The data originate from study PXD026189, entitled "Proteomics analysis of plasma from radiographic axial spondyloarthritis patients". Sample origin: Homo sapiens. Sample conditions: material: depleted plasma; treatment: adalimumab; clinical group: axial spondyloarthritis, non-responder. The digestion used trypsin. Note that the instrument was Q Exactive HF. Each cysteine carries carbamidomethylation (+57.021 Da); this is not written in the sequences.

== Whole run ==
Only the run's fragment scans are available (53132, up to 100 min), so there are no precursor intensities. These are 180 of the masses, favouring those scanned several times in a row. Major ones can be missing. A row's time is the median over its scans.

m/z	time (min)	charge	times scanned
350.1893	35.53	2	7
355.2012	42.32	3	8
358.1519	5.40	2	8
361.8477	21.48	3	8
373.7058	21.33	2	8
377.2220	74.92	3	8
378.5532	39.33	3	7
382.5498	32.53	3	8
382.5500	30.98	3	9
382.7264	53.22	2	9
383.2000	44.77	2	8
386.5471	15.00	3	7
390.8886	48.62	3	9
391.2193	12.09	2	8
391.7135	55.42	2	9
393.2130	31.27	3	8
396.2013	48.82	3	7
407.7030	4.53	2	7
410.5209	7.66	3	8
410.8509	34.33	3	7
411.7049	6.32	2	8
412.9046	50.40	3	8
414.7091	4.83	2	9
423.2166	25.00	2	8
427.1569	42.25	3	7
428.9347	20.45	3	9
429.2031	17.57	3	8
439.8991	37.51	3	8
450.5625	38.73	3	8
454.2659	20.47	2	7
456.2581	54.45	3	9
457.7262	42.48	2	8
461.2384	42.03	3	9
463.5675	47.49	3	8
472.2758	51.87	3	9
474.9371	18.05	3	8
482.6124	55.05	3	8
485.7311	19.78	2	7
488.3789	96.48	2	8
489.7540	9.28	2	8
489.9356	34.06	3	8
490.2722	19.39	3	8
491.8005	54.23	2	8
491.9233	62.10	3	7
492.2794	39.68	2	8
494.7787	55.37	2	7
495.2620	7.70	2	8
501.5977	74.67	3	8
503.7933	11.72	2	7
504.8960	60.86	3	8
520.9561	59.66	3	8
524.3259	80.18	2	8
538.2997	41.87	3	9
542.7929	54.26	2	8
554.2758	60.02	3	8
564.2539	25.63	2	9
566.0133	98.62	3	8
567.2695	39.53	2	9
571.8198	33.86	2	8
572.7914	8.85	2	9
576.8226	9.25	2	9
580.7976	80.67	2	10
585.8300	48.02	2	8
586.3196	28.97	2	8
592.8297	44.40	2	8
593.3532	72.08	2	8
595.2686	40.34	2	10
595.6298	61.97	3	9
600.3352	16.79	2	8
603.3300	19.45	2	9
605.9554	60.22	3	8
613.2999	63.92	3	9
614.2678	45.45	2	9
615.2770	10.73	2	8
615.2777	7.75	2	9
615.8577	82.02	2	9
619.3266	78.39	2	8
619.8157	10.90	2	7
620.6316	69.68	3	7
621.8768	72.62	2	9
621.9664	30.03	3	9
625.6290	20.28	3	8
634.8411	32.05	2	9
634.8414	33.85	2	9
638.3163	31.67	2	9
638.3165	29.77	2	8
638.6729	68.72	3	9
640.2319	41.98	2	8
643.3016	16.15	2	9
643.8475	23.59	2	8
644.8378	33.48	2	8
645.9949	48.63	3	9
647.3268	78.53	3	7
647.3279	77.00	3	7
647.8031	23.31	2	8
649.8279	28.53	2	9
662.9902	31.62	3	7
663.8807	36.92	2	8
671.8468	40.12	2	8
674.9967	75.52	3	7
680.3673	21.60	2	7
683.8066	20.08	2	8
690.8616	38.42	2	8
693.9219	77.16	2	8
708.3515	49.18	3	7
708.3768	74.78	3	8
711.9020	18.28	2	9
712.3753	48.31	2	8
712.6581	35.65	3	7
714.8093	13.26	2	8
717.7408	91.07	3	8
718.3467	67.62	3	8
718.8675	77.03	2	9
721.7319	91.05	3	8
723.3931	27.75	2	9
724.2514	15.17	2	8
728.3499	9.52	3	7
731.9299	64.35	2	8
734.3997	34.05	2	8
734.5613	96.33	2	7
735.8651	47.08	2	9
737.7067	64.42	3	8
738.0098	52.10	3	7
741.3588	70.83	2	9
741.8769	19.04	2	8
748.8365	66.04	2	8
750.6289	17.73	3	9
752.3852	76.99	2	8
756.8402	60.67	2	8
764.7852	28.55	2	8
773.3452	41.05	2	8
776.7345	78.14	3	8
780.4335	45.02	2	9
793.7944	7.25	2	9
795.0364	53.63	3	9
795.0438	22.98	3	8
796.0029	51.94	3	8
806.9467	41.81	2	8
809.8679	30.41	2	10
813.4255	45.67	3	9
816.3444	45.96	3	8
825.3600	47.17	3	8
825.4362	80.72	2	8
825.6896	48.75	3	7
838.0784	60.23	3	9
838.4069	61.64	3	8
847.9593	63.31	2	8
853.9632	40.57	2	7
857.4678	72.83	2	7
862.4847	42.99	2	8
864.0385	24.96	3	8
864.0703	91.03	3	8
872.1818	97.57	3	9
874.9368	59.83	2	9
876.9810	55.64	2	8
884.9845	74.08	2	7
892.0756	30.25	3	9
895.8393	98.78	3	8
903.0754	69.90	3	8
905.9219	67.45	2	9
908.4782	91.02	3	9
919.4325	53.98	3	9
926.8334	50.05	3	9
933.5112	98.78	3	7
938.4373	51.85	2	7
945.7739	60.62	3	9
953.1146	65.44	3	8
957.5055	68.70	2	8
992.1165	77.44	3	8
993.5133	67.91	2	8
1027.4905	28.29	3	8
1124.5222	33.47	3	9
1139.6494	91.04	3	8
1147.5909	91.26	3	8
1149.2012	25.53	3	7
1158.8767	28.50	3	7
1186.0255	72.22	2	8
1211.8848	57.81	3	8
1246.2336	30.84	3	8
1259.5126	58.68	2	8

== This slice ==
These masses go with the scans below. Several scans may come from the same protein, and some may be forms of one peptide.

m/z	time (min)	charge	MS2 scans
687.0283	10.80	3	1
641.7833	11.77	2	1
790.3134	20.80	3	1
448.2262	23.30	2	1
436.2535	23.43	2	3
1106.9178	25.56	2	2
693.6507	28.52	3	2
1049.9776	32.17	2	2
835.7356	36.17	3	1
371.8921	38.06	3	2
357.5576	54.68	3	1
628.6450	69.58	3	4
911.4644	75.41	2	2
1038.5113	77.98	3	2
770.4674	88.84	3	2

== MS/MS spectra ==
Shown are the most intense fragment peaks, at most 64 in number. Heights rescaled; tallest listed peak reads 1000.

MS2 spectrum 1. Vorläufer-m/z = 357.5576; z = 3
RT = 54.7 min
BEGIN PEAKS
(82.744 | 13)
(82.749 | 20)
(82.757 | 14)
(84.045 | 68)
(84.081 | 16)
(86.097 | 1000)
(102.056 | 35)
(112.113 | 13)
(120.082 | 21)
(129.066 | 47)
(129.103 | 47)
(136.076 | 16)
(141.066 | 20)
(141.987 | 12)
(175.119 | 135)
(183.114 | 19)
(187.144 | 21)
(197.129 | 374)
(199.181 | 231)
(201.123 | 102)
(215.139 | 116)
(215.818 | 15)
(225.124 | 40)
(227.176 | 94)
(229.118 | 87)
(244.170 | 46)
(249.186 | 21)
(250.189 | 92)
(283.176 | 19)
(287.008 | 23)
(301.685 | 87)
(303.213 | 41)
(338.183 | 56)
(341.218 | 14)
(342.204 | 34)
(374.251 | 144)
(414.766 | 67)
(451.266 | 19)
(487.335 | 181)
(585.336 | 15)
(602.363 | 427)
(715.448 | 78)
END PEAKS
Fragment ions: y1 +R (175.119) | y2 +K (303.213) | y3 +A (374.251) | y4 +L (487.335) | y4²⁺ (244.170) | y5 +D (602.363) | y5²⁺ (301.685) | y6 +L (715.448) | y7²⁺ +L (414.766) | y5-NH3 (585.336) | b2-H2O (225.124) | a1 (102.056) | a2 (215.139) | internal LL-CO (199.181) | internal LD-CO (201.123) | internal LL (227.176) | internal LD (229.118) | internal LLD (342.204) | E-H2O immonium (84.045) | K-NH3 immonium (84.081) | L/I immonium (86.097)
Peptide call: ELLLDLAKR (fairly high); ELILDIAKR (very low)
The sequence fits with Ile and with Leu.
Source protein: Inhibin beta C chain (INHBC, P55103) (or a close relative)

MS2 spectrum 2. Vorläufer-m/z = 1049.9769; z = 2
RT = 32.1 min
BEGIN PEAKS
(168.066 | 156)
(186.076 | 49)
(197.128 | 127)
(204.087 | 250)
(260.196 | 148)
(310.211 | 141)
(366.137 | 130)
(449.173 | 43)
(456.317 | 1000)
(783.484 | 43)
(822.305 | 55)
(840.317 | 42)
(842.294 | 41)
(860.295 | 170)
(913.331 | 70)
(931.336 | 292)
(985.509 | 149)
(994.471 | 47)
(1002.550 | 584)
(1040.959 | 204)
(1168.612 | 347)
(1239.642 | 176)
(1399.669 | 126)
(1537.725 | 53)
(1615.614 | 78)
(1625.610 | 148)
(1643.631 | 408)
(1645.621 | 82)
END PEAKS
Fragment ions: y2 +LK (260.196) | y4 +PV (456.317) | y11 (1168.612) | y12 +A (1239.642) | y13 +C (1399.669) | b7 (860.295) | b8 +A (931.336) | b15 (1643.631) | b7-H2O (842.294) | b8-H2O (913.331) | b15-H2O (1625.610) | precursor-H2O²⁺ (1040.959) | internal VP (197.128) | internal PVL (310.211)
Peptide call: EVSSCHCAPCQGNGVPVLK (fairly high)
Source protein: Complement component C8 beta chain (C8B, P07358)

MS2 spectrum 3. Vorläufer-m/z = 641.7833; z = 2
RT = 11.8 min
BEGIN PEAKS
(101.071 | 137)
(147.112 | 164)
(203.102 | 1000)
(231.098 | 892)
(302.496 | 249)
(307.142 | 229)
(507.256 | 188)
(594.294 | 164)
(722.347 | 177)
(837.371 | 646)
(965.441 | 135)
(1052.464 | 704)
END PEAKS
Fragment ions: y1 +K (147.112) | y2 +C (307.142) | y4 +SL (507.256) | y5 +S (594.294) | y6 +Q (722.347) | y7 +D (837.371) | y8 +Q (965.441) | y9 +S (1052.464) | b2 +TE (231.098) | a2 (203.102) | Q immonium (101.071)
Peptide call: TESQDQSSLCK (high)
Source protein: Selenoprotein P (SELENOP, P49908)

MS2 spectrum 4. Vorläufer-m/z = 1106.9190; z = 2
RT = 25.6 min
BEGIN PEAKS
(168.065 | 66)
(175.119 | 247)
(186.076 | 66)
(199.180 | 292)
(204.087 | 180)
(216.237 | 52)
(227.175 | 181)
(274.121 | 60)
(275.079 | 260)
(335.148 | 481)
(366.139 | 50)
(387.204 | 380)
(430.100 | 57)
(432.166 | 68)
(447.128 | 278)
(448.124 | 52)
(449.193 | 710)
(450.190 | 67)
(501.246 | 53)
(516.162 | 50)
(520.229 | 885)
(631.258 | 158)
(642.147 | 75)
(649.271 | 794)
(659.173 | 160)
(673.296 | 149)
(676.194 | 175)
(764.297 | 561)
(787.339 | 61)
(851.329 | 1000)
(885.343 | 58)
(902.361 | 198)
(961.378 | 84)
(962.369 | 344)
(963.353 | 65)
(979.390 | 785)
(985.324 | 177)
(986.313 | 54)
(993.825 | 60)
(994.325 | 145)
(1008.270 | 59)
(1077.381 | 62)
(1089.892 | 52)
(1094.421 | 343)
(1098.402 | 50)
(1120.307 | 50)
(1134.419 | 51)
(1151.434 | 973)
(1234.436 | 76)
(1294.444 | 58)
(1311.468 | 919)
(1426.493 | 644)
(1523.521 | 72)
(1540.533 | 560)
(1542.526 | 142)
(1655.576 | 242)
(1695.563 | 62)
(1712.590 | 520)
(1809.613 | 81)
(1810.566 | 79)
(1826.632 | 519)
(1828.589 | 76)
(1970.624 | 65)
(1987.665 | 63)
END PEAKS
Fragment ions: y1 +R (175.119) | y2 +C (335.148) | y3 +N (449.193) | y4 +A (520.229) | y5 +E (649.271) | y6 +D (764.297) | y7 +S (851.329) | y8 +Q (979.390) | y9 +D (1094.421) | y10 +G (1151.434) | y11 +C (1311.468) | y12 +D (1426.493) | y13 +N (1540.533) | y14 +D (1655.576) | y15 +G (1712.590) | y16 +N (1826.632) | y17²⁺ +C (993.825) | b2 +LL (227.175) | b3 +C (387.204) | b4 +N (501.246) | b6 +GD (673.296) | b7 +N (787.339) | b8 +D (902.361) | b11 +CGD (1234.436) | y3-NH3 (432.166) | y5-H2O (631.258) | y8-H2O (961.378) | y8-NH3 (962.369) | y9-NH3 (1077.381) | y10-NH3 (1134.419) | y11-NH3 (1294.444) | y13-NH3 (1523.521) | y15-NH3 (1695.563) | y16-NH3 (1809.613) | y17-NH3²⁺ (985.324) | b8-NH3 (885.343) | a2 (199.180) | precursor-NH3²⁺ (1098.402) | internal LC (274.121) | internal CN (275.079) | internal CNGD (447.128)
Peptide call: LLCNGDNDCGDQSDEANCR (high)
Source protein: Complement component C8 beta chain (C8B, P07358)

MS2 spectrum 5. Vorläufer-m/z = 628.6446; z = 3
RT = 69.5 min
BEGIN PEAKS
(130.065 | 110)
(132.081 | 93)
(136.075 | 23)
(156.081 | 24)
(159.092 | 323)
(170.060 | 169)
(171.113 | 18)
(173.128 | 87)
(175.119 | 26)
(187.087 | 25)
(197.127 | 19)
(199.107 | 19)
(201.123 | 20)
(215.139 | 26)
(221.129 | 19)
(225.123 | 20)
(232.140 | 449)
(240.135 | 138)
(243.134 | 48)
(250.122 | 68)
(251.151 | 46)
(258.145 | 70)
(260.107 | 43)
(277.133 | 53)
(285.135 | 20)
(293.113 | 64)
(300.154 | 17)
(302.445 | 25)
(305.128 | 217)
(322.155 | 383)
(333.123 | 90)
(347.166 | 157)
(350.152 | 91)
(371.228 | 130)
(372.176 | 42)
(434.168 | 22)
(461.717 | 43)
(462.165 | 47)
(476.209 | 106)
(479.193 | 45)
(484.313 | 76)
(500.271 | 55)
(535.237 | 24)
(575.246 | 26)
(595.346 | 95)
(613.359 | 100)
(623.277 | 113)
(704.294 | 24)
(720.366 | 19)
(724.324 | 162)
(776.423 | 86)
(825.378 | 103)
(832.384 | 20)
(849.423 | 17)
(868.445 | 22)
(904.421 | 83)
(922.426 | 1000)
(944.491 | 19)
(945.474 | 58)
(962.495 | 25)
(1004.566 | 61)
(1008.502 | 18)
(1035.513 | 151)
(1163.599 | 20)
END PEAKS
Fragment ions: y1 +R (175.119) | y2 +G (232.140) | y3 +N[Deamidated] (347.166) | y4 +E (476.209) | y5 +F (623.277) | y6 +T (724.324) | y7 +T (825.378) | y8 +P (922.426) | y8²⁺ (461.717) | y9 +I (1035.513) | y10 +K (1163.599) | b2 +WY (350.152) | b3 +E (479.193) | b6 +IEK (849.423) | b7 +I (962.495) | y8-H2O (904.421) | b6-NH3 (832.384) | b7-H2O (944.491) | b7-NH3 (945.474) | a2 (322.155) | internal PT-CO (171.113) | internal PT (199.107) | internal EI-CO (215.139) | internal EI-H2O (225.123) | internal EK-H2O (240.135) | internal EI (243.134) | internal EK (258.145) | internal YE (293.113) | internal PTT (300.154) | internal IEK (371.228) | internal EIE (372.176) | internal IEKI (484.313) | internal EIEK (500.271) | internal YEIE (535.237) | Y immonium (136.075) | W immonium (159.092)
Peptide call: WYEIEKIPTTFEN[Deamidated]GR (high)
Source protein: Apolipoprotein D (APOD, P05090)

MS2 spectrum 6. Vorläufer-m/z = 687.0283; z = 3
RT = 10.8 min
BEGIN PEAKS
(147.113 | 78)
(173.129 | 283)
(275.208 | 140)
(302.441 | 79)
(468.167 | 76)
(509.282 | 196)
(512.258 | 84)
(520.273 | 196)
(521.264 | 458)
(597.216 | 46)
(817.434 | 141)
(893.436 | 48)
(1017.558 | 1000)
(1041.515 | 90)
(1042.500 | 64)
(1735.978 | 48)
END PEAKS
Fragment ions: y1 +K (147.113) | y2 +K (275.208)
Peptide call: CAGPQDMEGKLLLTTPAKK with an M+1 precursor (very low)

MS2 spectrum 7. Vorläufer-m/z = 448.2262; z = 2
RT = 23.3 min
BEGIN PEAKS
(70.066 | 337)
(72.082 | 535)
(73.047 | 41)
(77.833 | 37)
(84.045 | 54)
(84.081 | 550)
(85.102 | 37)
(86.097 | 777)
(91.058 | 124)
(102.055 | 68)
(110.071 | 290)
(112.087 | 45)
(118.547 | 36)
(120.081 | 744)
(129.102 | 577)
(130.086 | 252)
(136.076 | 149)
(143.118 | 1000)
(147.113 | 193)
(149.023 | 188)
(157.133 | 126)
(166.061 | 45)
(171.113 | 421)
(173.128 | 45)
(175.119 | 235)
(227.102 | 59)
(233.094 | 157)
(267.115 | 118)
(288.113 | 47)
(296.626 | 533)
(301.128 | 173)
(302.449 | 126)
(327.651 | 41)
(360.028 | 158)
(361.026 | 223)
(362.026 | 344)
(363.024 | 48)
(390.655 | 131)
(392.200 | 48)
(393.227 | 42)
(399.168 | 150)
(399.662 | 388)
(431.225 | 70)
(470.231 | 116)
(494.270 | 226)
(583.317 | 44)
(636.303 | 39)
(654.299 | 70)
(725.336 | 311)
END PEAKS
Fragment ions: y1 +R (175.119) | y3 +FA (393.227) | y4 +T (494.270) | y5 +C (654.299) | y5²⁺ (327.651) | y6 +A (725.336) | b2 +AV (171.113) | y5-H2O (636.303) | a2 (143.118) | V immonium (72.082) | R-NH3 immonium (112.087) | F immonium (120.081)
Peptide call: AVACTFAR (high)
Source protein: A disintegrin and metalloproteinase with thrombospondin motifs 13 (ADAMTS13, Q76LX8)

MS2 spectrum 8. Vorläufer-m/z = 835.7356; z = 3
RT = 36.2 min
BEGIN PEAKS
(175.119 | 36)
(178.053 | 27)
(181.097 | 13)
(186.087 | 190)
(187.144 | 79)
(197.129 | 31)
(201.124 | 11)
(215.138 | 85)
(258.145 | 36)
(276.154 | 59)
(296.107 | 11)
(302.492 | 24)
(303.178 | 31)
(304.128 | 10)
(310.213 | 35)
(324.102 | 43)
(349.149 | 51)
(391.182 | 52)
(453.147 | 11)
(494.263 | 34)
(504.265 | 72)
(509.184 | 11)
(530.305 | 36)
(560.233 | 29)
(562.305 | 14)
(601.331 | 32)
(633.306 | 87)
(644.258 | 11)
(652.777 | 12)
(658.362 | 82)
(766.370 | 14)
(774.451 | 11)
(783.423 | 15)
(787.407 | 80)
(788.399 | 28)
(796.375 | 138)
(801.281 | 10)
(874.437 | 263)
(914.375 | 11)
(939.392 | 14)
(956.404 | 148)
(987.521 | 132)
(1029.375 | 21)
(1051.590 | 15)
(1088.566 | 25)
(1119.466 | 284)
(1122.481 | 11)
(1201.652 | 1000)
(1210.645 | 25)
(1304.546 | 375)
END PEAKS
Fragment ions: none
Peptide call: no peptide assigned

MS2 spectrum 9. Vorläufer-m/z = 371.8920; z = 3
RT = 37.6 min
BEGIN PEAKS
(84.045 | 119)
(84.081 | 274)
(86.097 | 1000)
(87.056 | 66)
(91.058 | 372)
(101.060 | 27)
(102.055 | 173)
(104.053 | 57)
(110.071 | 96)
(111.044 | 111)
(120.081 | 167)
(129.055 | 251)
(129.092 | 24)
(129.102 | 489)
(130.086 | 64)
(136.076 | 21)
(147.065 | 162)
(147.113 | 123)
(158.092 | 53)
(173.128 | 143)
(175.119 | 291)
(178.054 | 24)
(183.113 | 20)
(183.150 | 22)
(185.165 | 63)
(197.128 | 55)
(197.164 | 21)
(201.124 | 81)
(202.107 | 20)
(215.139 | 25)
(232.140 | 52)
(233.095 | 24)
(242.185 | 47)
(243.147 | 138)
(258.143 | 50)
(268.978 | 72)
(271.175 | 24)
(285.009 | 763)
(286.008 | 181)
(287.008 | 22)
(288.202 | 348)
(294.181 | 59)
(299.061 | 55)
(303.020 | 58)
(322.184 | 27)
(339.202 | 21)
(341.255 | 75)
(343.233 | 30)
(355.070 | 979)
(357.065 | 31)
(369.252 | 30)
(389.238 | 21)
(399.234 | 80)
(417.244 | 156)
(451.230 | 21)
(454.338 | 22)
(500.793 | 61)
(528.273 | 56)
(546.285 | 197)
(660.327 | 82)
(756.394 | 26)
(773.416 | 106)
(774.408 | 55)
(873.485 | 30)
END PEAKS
Fragment ions: y1 +R (175.119) | y2 +L (288.202) | y3 +E (417.244) | y4 +Q[Deamidated] (546.285) | y5 +N (660.327) | y6 +L (773.416) | y8²⁺ +KV (500.793) | b2 +IK (242.185) | b3 +V (341.255) | b4 +L (454.338) | y1-NH3 (158.092) | y2-NH3 (271.175) | y3-H2O (399.234) | y4-H2O (528.273) | y6-NH3 (756.394) | E-H2O immonium (84.045) | K-NH3 immonium (84.081) | L/I immonium (86.097) | N immonium (87.056) | E immonium (102.055)
Peptide call: IKVLNQ[Deamidated]ELR (high)
Source protein: Apolipoprotein D (APOD, P05090)

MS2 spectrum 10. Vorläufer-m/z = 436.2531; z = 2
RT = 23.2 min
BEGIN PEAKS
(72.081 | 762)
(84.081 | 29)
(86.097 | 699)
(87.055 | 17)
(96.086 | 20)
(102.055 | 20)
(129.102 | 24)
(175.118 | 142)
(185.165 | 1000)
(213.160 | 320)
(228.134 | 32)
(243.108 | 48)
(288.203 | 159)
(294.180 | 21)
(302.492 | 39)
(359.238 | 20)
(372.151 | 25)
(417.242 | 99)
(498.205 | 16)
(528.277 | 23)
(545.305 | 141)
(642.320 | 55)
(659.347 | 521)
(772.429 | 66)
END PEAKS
Against scan 9, the neutral mass is about 242.16 Da lighter. Shared peaks include scan 9's y1, y2 and y3.
Fragment ions: y1 +R (175.118) | y2 +L (288.203) | y3 +E (417.242) | y4 +Q (545.305) | y5 +N (659.347) | y6 +L (772.429) | b2 +VL (213.160) | y4-NH3 (528.277) | y5-NH3 (642.320) | a2 (185.165) | internal LN (228.134) | internal NQ (243.108) | internal NQE (372.151) | V immonium (72.081) | L/I immonium (86.097) | N immonium (87.055) | E immonium (102.055)
Peptide call: VLNQELR (high)
Source protein: Apolipoprotein D (APOD, P05090)

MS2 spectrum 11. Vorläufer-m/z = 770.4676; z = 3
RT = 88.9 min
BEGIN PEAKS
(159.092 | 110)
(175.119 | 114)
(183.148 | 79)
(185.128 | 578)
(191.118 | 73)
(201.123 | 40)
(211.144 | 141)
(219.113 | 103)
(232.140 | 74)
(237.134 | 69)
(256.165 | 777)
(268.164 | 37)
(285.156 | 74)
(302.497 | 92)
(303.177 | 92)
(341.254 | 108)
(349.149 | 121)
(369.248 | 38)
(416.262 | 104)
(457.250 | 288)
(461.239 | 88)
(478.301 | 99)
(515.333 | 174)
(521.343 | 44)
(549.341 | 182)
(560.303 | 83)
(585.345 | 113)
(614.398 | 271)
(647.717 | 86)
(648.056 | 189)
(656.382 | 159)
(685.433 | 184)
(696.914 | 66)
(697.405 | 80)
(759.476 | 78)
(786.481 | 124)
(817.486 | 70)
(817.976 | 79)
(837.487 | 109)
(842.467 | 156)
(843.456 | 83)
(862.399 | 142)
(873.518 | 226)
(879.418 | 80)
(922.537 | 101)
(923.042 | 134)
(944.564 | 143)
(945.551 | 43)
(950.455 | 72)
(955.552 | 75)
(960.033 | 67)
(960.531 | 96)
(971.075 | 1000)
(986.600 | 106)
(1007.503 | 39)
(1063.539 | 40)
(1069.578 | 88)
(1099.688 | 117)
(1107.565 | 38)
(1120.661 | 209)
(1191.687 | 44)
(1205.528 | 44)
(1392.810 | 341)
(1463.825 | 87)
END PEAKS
Fragment ions: y1 +R (175.119) | y2 +G (232.140) | y4 +PQ (457.250) | y5 +K (585.345) | y6 +A (656.382) | y7 +W (842.467) | y8 +L (955.552) | y9 +N (1069.578) | y12 +PLL (1392.810) | y12²⁺ (696.914) | y13 +A (1463.825) | y15²⁺ +GL (817.486) | y17²⁺ +PL (922.537) | y18²⁺ +P (971.075) | b2 +AL (185.128) | b3 +A (256.165) | b4 +L (369.248) | a4 (341.254) | internal LP-CO (183.148) | internal LP (211.144) | internal PLG (268.164) | internal PPLGL (478.301) | internal PPLGLA (549.341) | W immonium (159.092) | y17²⁺ isotope (923.042)
Peptide call: ALALPPLGLAPLLNLWAKPQGR (high)
Source protein: Sex hormone-binding globulin (SHBG, P04278)

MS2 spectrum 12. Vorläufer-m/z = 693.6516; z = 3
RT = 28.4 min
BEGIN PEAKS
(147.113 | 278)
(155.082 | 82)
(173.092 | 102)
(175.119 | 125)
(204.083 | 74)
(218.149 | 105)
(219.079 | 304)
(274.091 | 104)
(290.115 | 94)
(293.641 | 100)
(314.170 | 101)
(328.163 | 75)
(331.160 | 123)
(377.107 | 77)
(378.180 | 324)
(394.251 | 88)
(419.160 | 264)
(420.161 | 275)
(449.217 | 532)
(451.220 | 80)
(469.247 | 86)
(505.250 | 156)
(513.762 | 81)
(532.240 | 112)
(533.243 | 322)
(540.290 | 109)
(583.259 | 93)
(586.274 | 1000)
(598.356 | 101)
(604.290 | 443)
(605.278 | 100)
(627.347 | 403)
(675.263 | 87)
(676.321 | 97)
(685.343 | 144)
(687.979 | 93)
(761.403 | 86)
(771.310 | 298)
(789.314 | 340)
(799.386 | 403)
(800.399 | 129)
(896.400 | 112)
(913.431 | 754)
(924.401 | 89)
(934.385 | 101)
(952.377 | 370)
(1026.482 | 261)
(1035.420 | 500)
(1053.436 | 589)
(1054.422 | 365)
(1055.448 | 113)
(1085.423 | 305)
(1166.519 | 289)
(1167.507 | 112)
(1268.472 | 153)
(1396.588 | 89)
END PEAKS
Fragment ions: y1 +K (147.113) | y2 +A (218.149) | y3 +C (378.180) | y4 +A (449.217) | y5 +H (586.274) | y5²⁺ (293.641) | y6 +V (685.343) | y7 +N (799.386) | y8 +N (913.431) | y9²⁺ +L (513.762) | b7 (789.314) | b8 +Y (952.377) | b9 +T (1053.436) | b10 +L (1166.519) | y8-NH3 (896.400) | y9-NH3²⁺ (505.250) | b7-H2O (771.310) | b9-H2O (1035.420) | a2 (173.092) | precursor-NH3³⁺ (687.979) | internal NNV (328.163)
Peptide call: EAMERGDYTLNNVHACAK (high)
Source protein: Complement component C8 beta chain (C8B, P07358)

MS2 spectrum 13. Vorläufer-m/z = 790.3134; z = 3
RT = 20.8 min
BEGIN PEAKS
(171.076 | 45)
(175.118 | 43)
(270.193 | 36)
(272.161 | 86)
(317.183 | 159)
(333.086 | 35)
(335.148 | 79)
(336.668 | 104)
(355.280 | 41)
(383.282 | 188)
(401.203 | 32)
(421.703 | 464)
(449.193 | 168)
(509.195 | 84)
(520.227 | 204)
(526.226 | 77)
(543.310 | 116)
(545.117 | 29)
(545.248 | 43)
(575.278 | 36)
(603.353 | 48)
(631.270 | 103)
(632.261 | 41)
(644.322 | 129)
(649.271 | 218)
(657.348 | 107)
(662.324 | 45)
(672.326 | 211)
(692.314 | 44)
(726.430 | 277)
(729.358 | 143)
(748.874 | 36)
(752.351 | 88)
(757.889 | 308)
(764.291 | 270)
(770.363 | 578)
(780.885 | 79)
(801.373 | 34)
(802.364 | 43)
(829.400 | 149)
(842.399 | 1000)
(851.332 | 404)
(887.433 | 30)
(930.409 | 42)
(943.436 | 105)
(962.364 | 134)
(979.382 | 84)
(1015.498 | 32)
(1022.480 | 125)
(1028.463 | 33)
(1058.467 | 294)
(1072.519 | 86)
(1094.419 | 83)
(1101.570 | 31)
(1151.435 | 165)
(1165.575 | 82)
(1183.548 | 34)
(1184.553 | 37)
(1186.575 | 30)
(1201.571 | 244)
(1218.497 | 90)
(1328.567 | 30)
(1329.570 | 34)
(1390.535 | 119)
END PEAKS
Relative to scan 4, this peptide measures about 156.09 Da heavier. Recurring here: that scan's y3, y4, y5, y6, y7, y8, y9 and y10. Moved by the same mass: that scan's b3 to 543.310 (b4 here), b4 to 657.348 (b5 here), b6 to 829.400 (b7 here), b7 to 943.436 (b8 here), b8 to 1058.467 (b9 here).
Fragment ions: y1 +R (175.118) | y2 +C (335.148) | y3 +N (449.193) | y4 +A (520.227) | y5 +E (649.271) | y6 +D (764.291) | y7 +S (851.332) | y8 +Q (979.382) | y9 +D (1094.419) | y10 +G (1151.435) | b2 +RL (270.193) | b3 +L (383.282) | b4 +C (543.310) | b4²⁺ (272.161) | b5 +N (657.348) | b7 +GD (829.400) | b8 +N (943.436) | b9 +D (1058.467) | b10 +C (1218.497) | b12 +GD (1390.535) | y5-H2O (631.270) | y8-NH3 (962.364) | a3 (355.280) | internal DCG (333.086)
Peptide call: RLLCNGDNDCGDQSDEANCR (high)
Source protein: Complement component C8 beta chain (C8B, P07358)

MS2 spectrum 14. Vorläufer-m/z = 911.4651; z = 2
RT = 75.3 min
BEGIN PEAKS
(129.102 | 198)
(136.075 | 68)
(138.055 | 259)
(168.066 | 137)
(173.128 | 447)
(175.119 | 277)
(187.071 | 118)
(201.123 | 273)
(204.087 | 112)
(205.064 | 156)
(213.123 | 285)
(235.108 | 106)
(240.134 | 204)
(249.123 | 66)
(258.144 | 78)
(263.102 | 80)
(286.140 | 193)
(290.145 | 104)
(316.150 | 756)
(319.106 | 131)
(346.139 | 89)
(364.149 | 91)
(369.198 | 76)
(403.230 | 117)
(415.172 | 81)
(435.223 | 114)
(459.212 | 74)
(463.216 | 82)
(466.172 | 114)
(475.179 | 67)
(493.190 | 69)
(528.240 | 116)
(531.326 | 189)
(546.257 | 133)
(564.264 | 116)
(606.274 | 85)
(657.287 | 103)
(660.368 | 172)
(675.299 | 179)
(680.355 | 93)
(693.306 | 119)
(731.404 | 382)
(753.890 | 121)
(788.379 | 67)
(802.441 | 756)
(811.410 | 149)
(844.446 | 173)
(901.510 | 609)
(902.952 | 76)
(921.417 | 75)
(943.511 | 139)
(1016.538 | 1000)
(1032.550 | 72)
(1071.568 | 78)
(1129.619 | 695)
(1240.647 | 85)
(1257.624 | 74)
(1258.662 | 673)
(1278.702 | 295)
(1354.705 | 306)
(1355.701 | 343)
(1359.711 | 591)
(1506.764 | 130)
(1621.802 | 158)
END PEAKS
Fragment ions: y1 +R (175.119) | y2 +D (290.145) | y3 +I (403.230) | y4 +K (531.326) | y5 +E (660.368) | y6 +A (731.404) | y7 +A (802.441) | y8 +V (901.510) | y9 +D (1016.538) | y10 +L (1129.619) | y11 +E (1258.662) | y12 +T (1359.711) | y12²⁺ (680.355) | y13 +F (1506.764) | y13²⁺ (753.890) | y14 +D (1621.802) | y14²⁺ (811.410) | b2 +SL (201.123) | b3 +D (316.150) | b4 +F (463.216) | b5 +T (564.264) | b6 +E (693.306) | b8 +LD (921.417) | y11-H2O (1240.647) | b5-H2O (546.257) | b6-H2O (675.299) | b7-H2O (788.379) | a2 (173.128) | a4 (435.223) | precursor-NH3²⁺ (902.952) | internal DF-CO (235.108) | internal EK-H2O (240.134) | internal FT (249.123) | internal EK (258.144) | internal DF (263.102) | internal DVA (286.140) | internal DFT-H2O (346.139) | internal DFT (364.149) | internal TELD (459.212) | internal DFTE (493.190)
Peptide call: SLDFTELDVAAEKIDR (high)
Source protein: Angiotensinogen (AGT, P01019)

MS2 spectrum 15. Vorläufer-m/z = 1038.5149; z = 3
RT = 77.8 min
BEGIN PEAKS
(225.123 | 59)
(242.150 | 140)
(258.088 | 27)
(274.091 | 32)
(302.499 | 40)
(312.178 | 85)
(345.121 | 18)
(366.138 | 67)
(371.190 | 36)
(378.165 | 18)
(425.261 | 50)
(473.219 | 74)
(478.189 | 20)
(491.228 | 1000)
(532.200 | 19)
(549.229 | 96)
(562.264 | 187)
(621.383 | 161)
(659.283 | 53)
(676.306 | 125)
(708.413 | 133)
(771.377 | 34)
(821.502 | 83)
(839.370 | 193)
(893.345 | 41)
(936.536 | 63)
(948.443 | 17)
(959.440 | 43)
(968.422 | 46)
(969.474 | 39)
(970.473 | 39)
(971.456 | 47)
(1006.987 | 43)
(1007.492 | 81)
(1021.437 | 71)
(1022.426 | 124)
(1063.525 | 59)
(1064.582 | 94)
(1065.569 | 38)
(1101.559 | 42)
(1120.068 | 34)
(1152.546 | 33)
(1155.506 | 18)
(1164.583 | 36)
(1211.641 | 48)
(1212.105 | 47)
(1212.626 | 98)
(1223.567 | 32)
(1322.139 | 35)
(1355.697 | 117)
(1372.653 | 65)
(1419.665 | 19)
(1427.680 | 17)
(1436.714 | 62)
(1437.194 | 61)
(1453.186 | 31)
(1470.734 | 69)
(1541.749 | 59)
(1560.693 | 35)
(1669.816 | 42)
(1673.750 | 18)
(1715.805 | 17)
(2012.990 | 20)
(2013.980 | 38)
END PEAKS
Fragment ions: y2 +HR (312.178) | y3 +I (425.261) | y5 +PV (621.383) | y6 +S (708.413) | y7 +L (821.502) | y8 +D (936.536) | y9 +Q (1064.582) | y10 +F (1211.641) | y12 +GS (1355.697) | y13 +D (1470.734) | y14 +A (1541.749) | y14²⁺ (771.377) | y15 +Q (1669.816) | y18 +SQQ (2012.990) | y18²⁺ (1006.987) | y19²⁺ +L (1063.525) | y20²⁺ +L (1120.068) | y25²⁺ (1436.714) | b2 +LQ (242.150) | b3 +E (371.190) | b9 (1101.559) | y21-H2O²⁺ (1212.105) | b2-NH3 (225.123) | b8-H2O (970.473) | b8-NH3 (971.456) | b12-NH3 (1427.680) | internal SFQD (478.189) | y18²⁺ isotope (1007.492) | y18 isotope (2013.980)
Peptide call: LQETSNW[Oxidation]LLSQQQADGSFQDLSPVIHR (medium)
Source protein: Complement C4-B (C4B, P0C0L5), if the peptide is right

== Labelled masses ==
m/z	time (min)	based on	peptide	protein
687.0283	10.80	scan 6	CAGPQDMEGKLLLTTPAKK with an M+1 precursor (only a guess)	-
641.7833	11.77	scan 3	TESQDQSSLCK	SELENOP
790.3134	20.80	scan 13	RLLCNGDNDCGDQSDEANCR	C8B
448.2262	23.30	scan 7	AVACTFAR	ADAMTS13
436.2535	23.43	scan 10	VLNQELR	APOD
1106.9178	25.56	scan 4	LLCNGDNDCGDQSDEANCR	C8B
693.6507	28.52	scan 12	EAMERGDYTLNNVHACAK	C8B
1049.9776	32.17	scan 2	EVSSCHCAPCQGNGVPVLK	C8B
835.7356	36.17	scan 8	not assigned	-
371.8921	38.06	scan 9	IKVLNQ[Deamidated]ELR	APOD
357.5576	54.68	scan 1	ELLLDLAKR	INHBC (or a close relative)
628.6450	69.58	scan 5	WYEIEKIPTTFEN[Deamidated]GR	APOD
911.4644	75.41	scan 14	SLDFTELDVAAEKIDR	AGT
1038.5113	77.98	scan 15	LQETSNW[Oxidation]LLSQQQADGSFQDLSPVIHR (uncertain)	C4B, if the peptide is right
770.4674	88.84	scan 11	ALALPPLGLAPLLNLWAKPQGR	SHBG

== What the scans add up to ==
- Scans 2, 4, 12 and 13: 4 peptides of Complement component C8 beta chain (C8B, P07358). These scans cover residues 137-156, 363-380 and 499-517 of its 591 residues.
- Scans 5, 9 and 10: 3 peptides of Apolipoprotein D (APOD, P05090). These scans cover residues 46-60 and 74-82 of its 189 residues.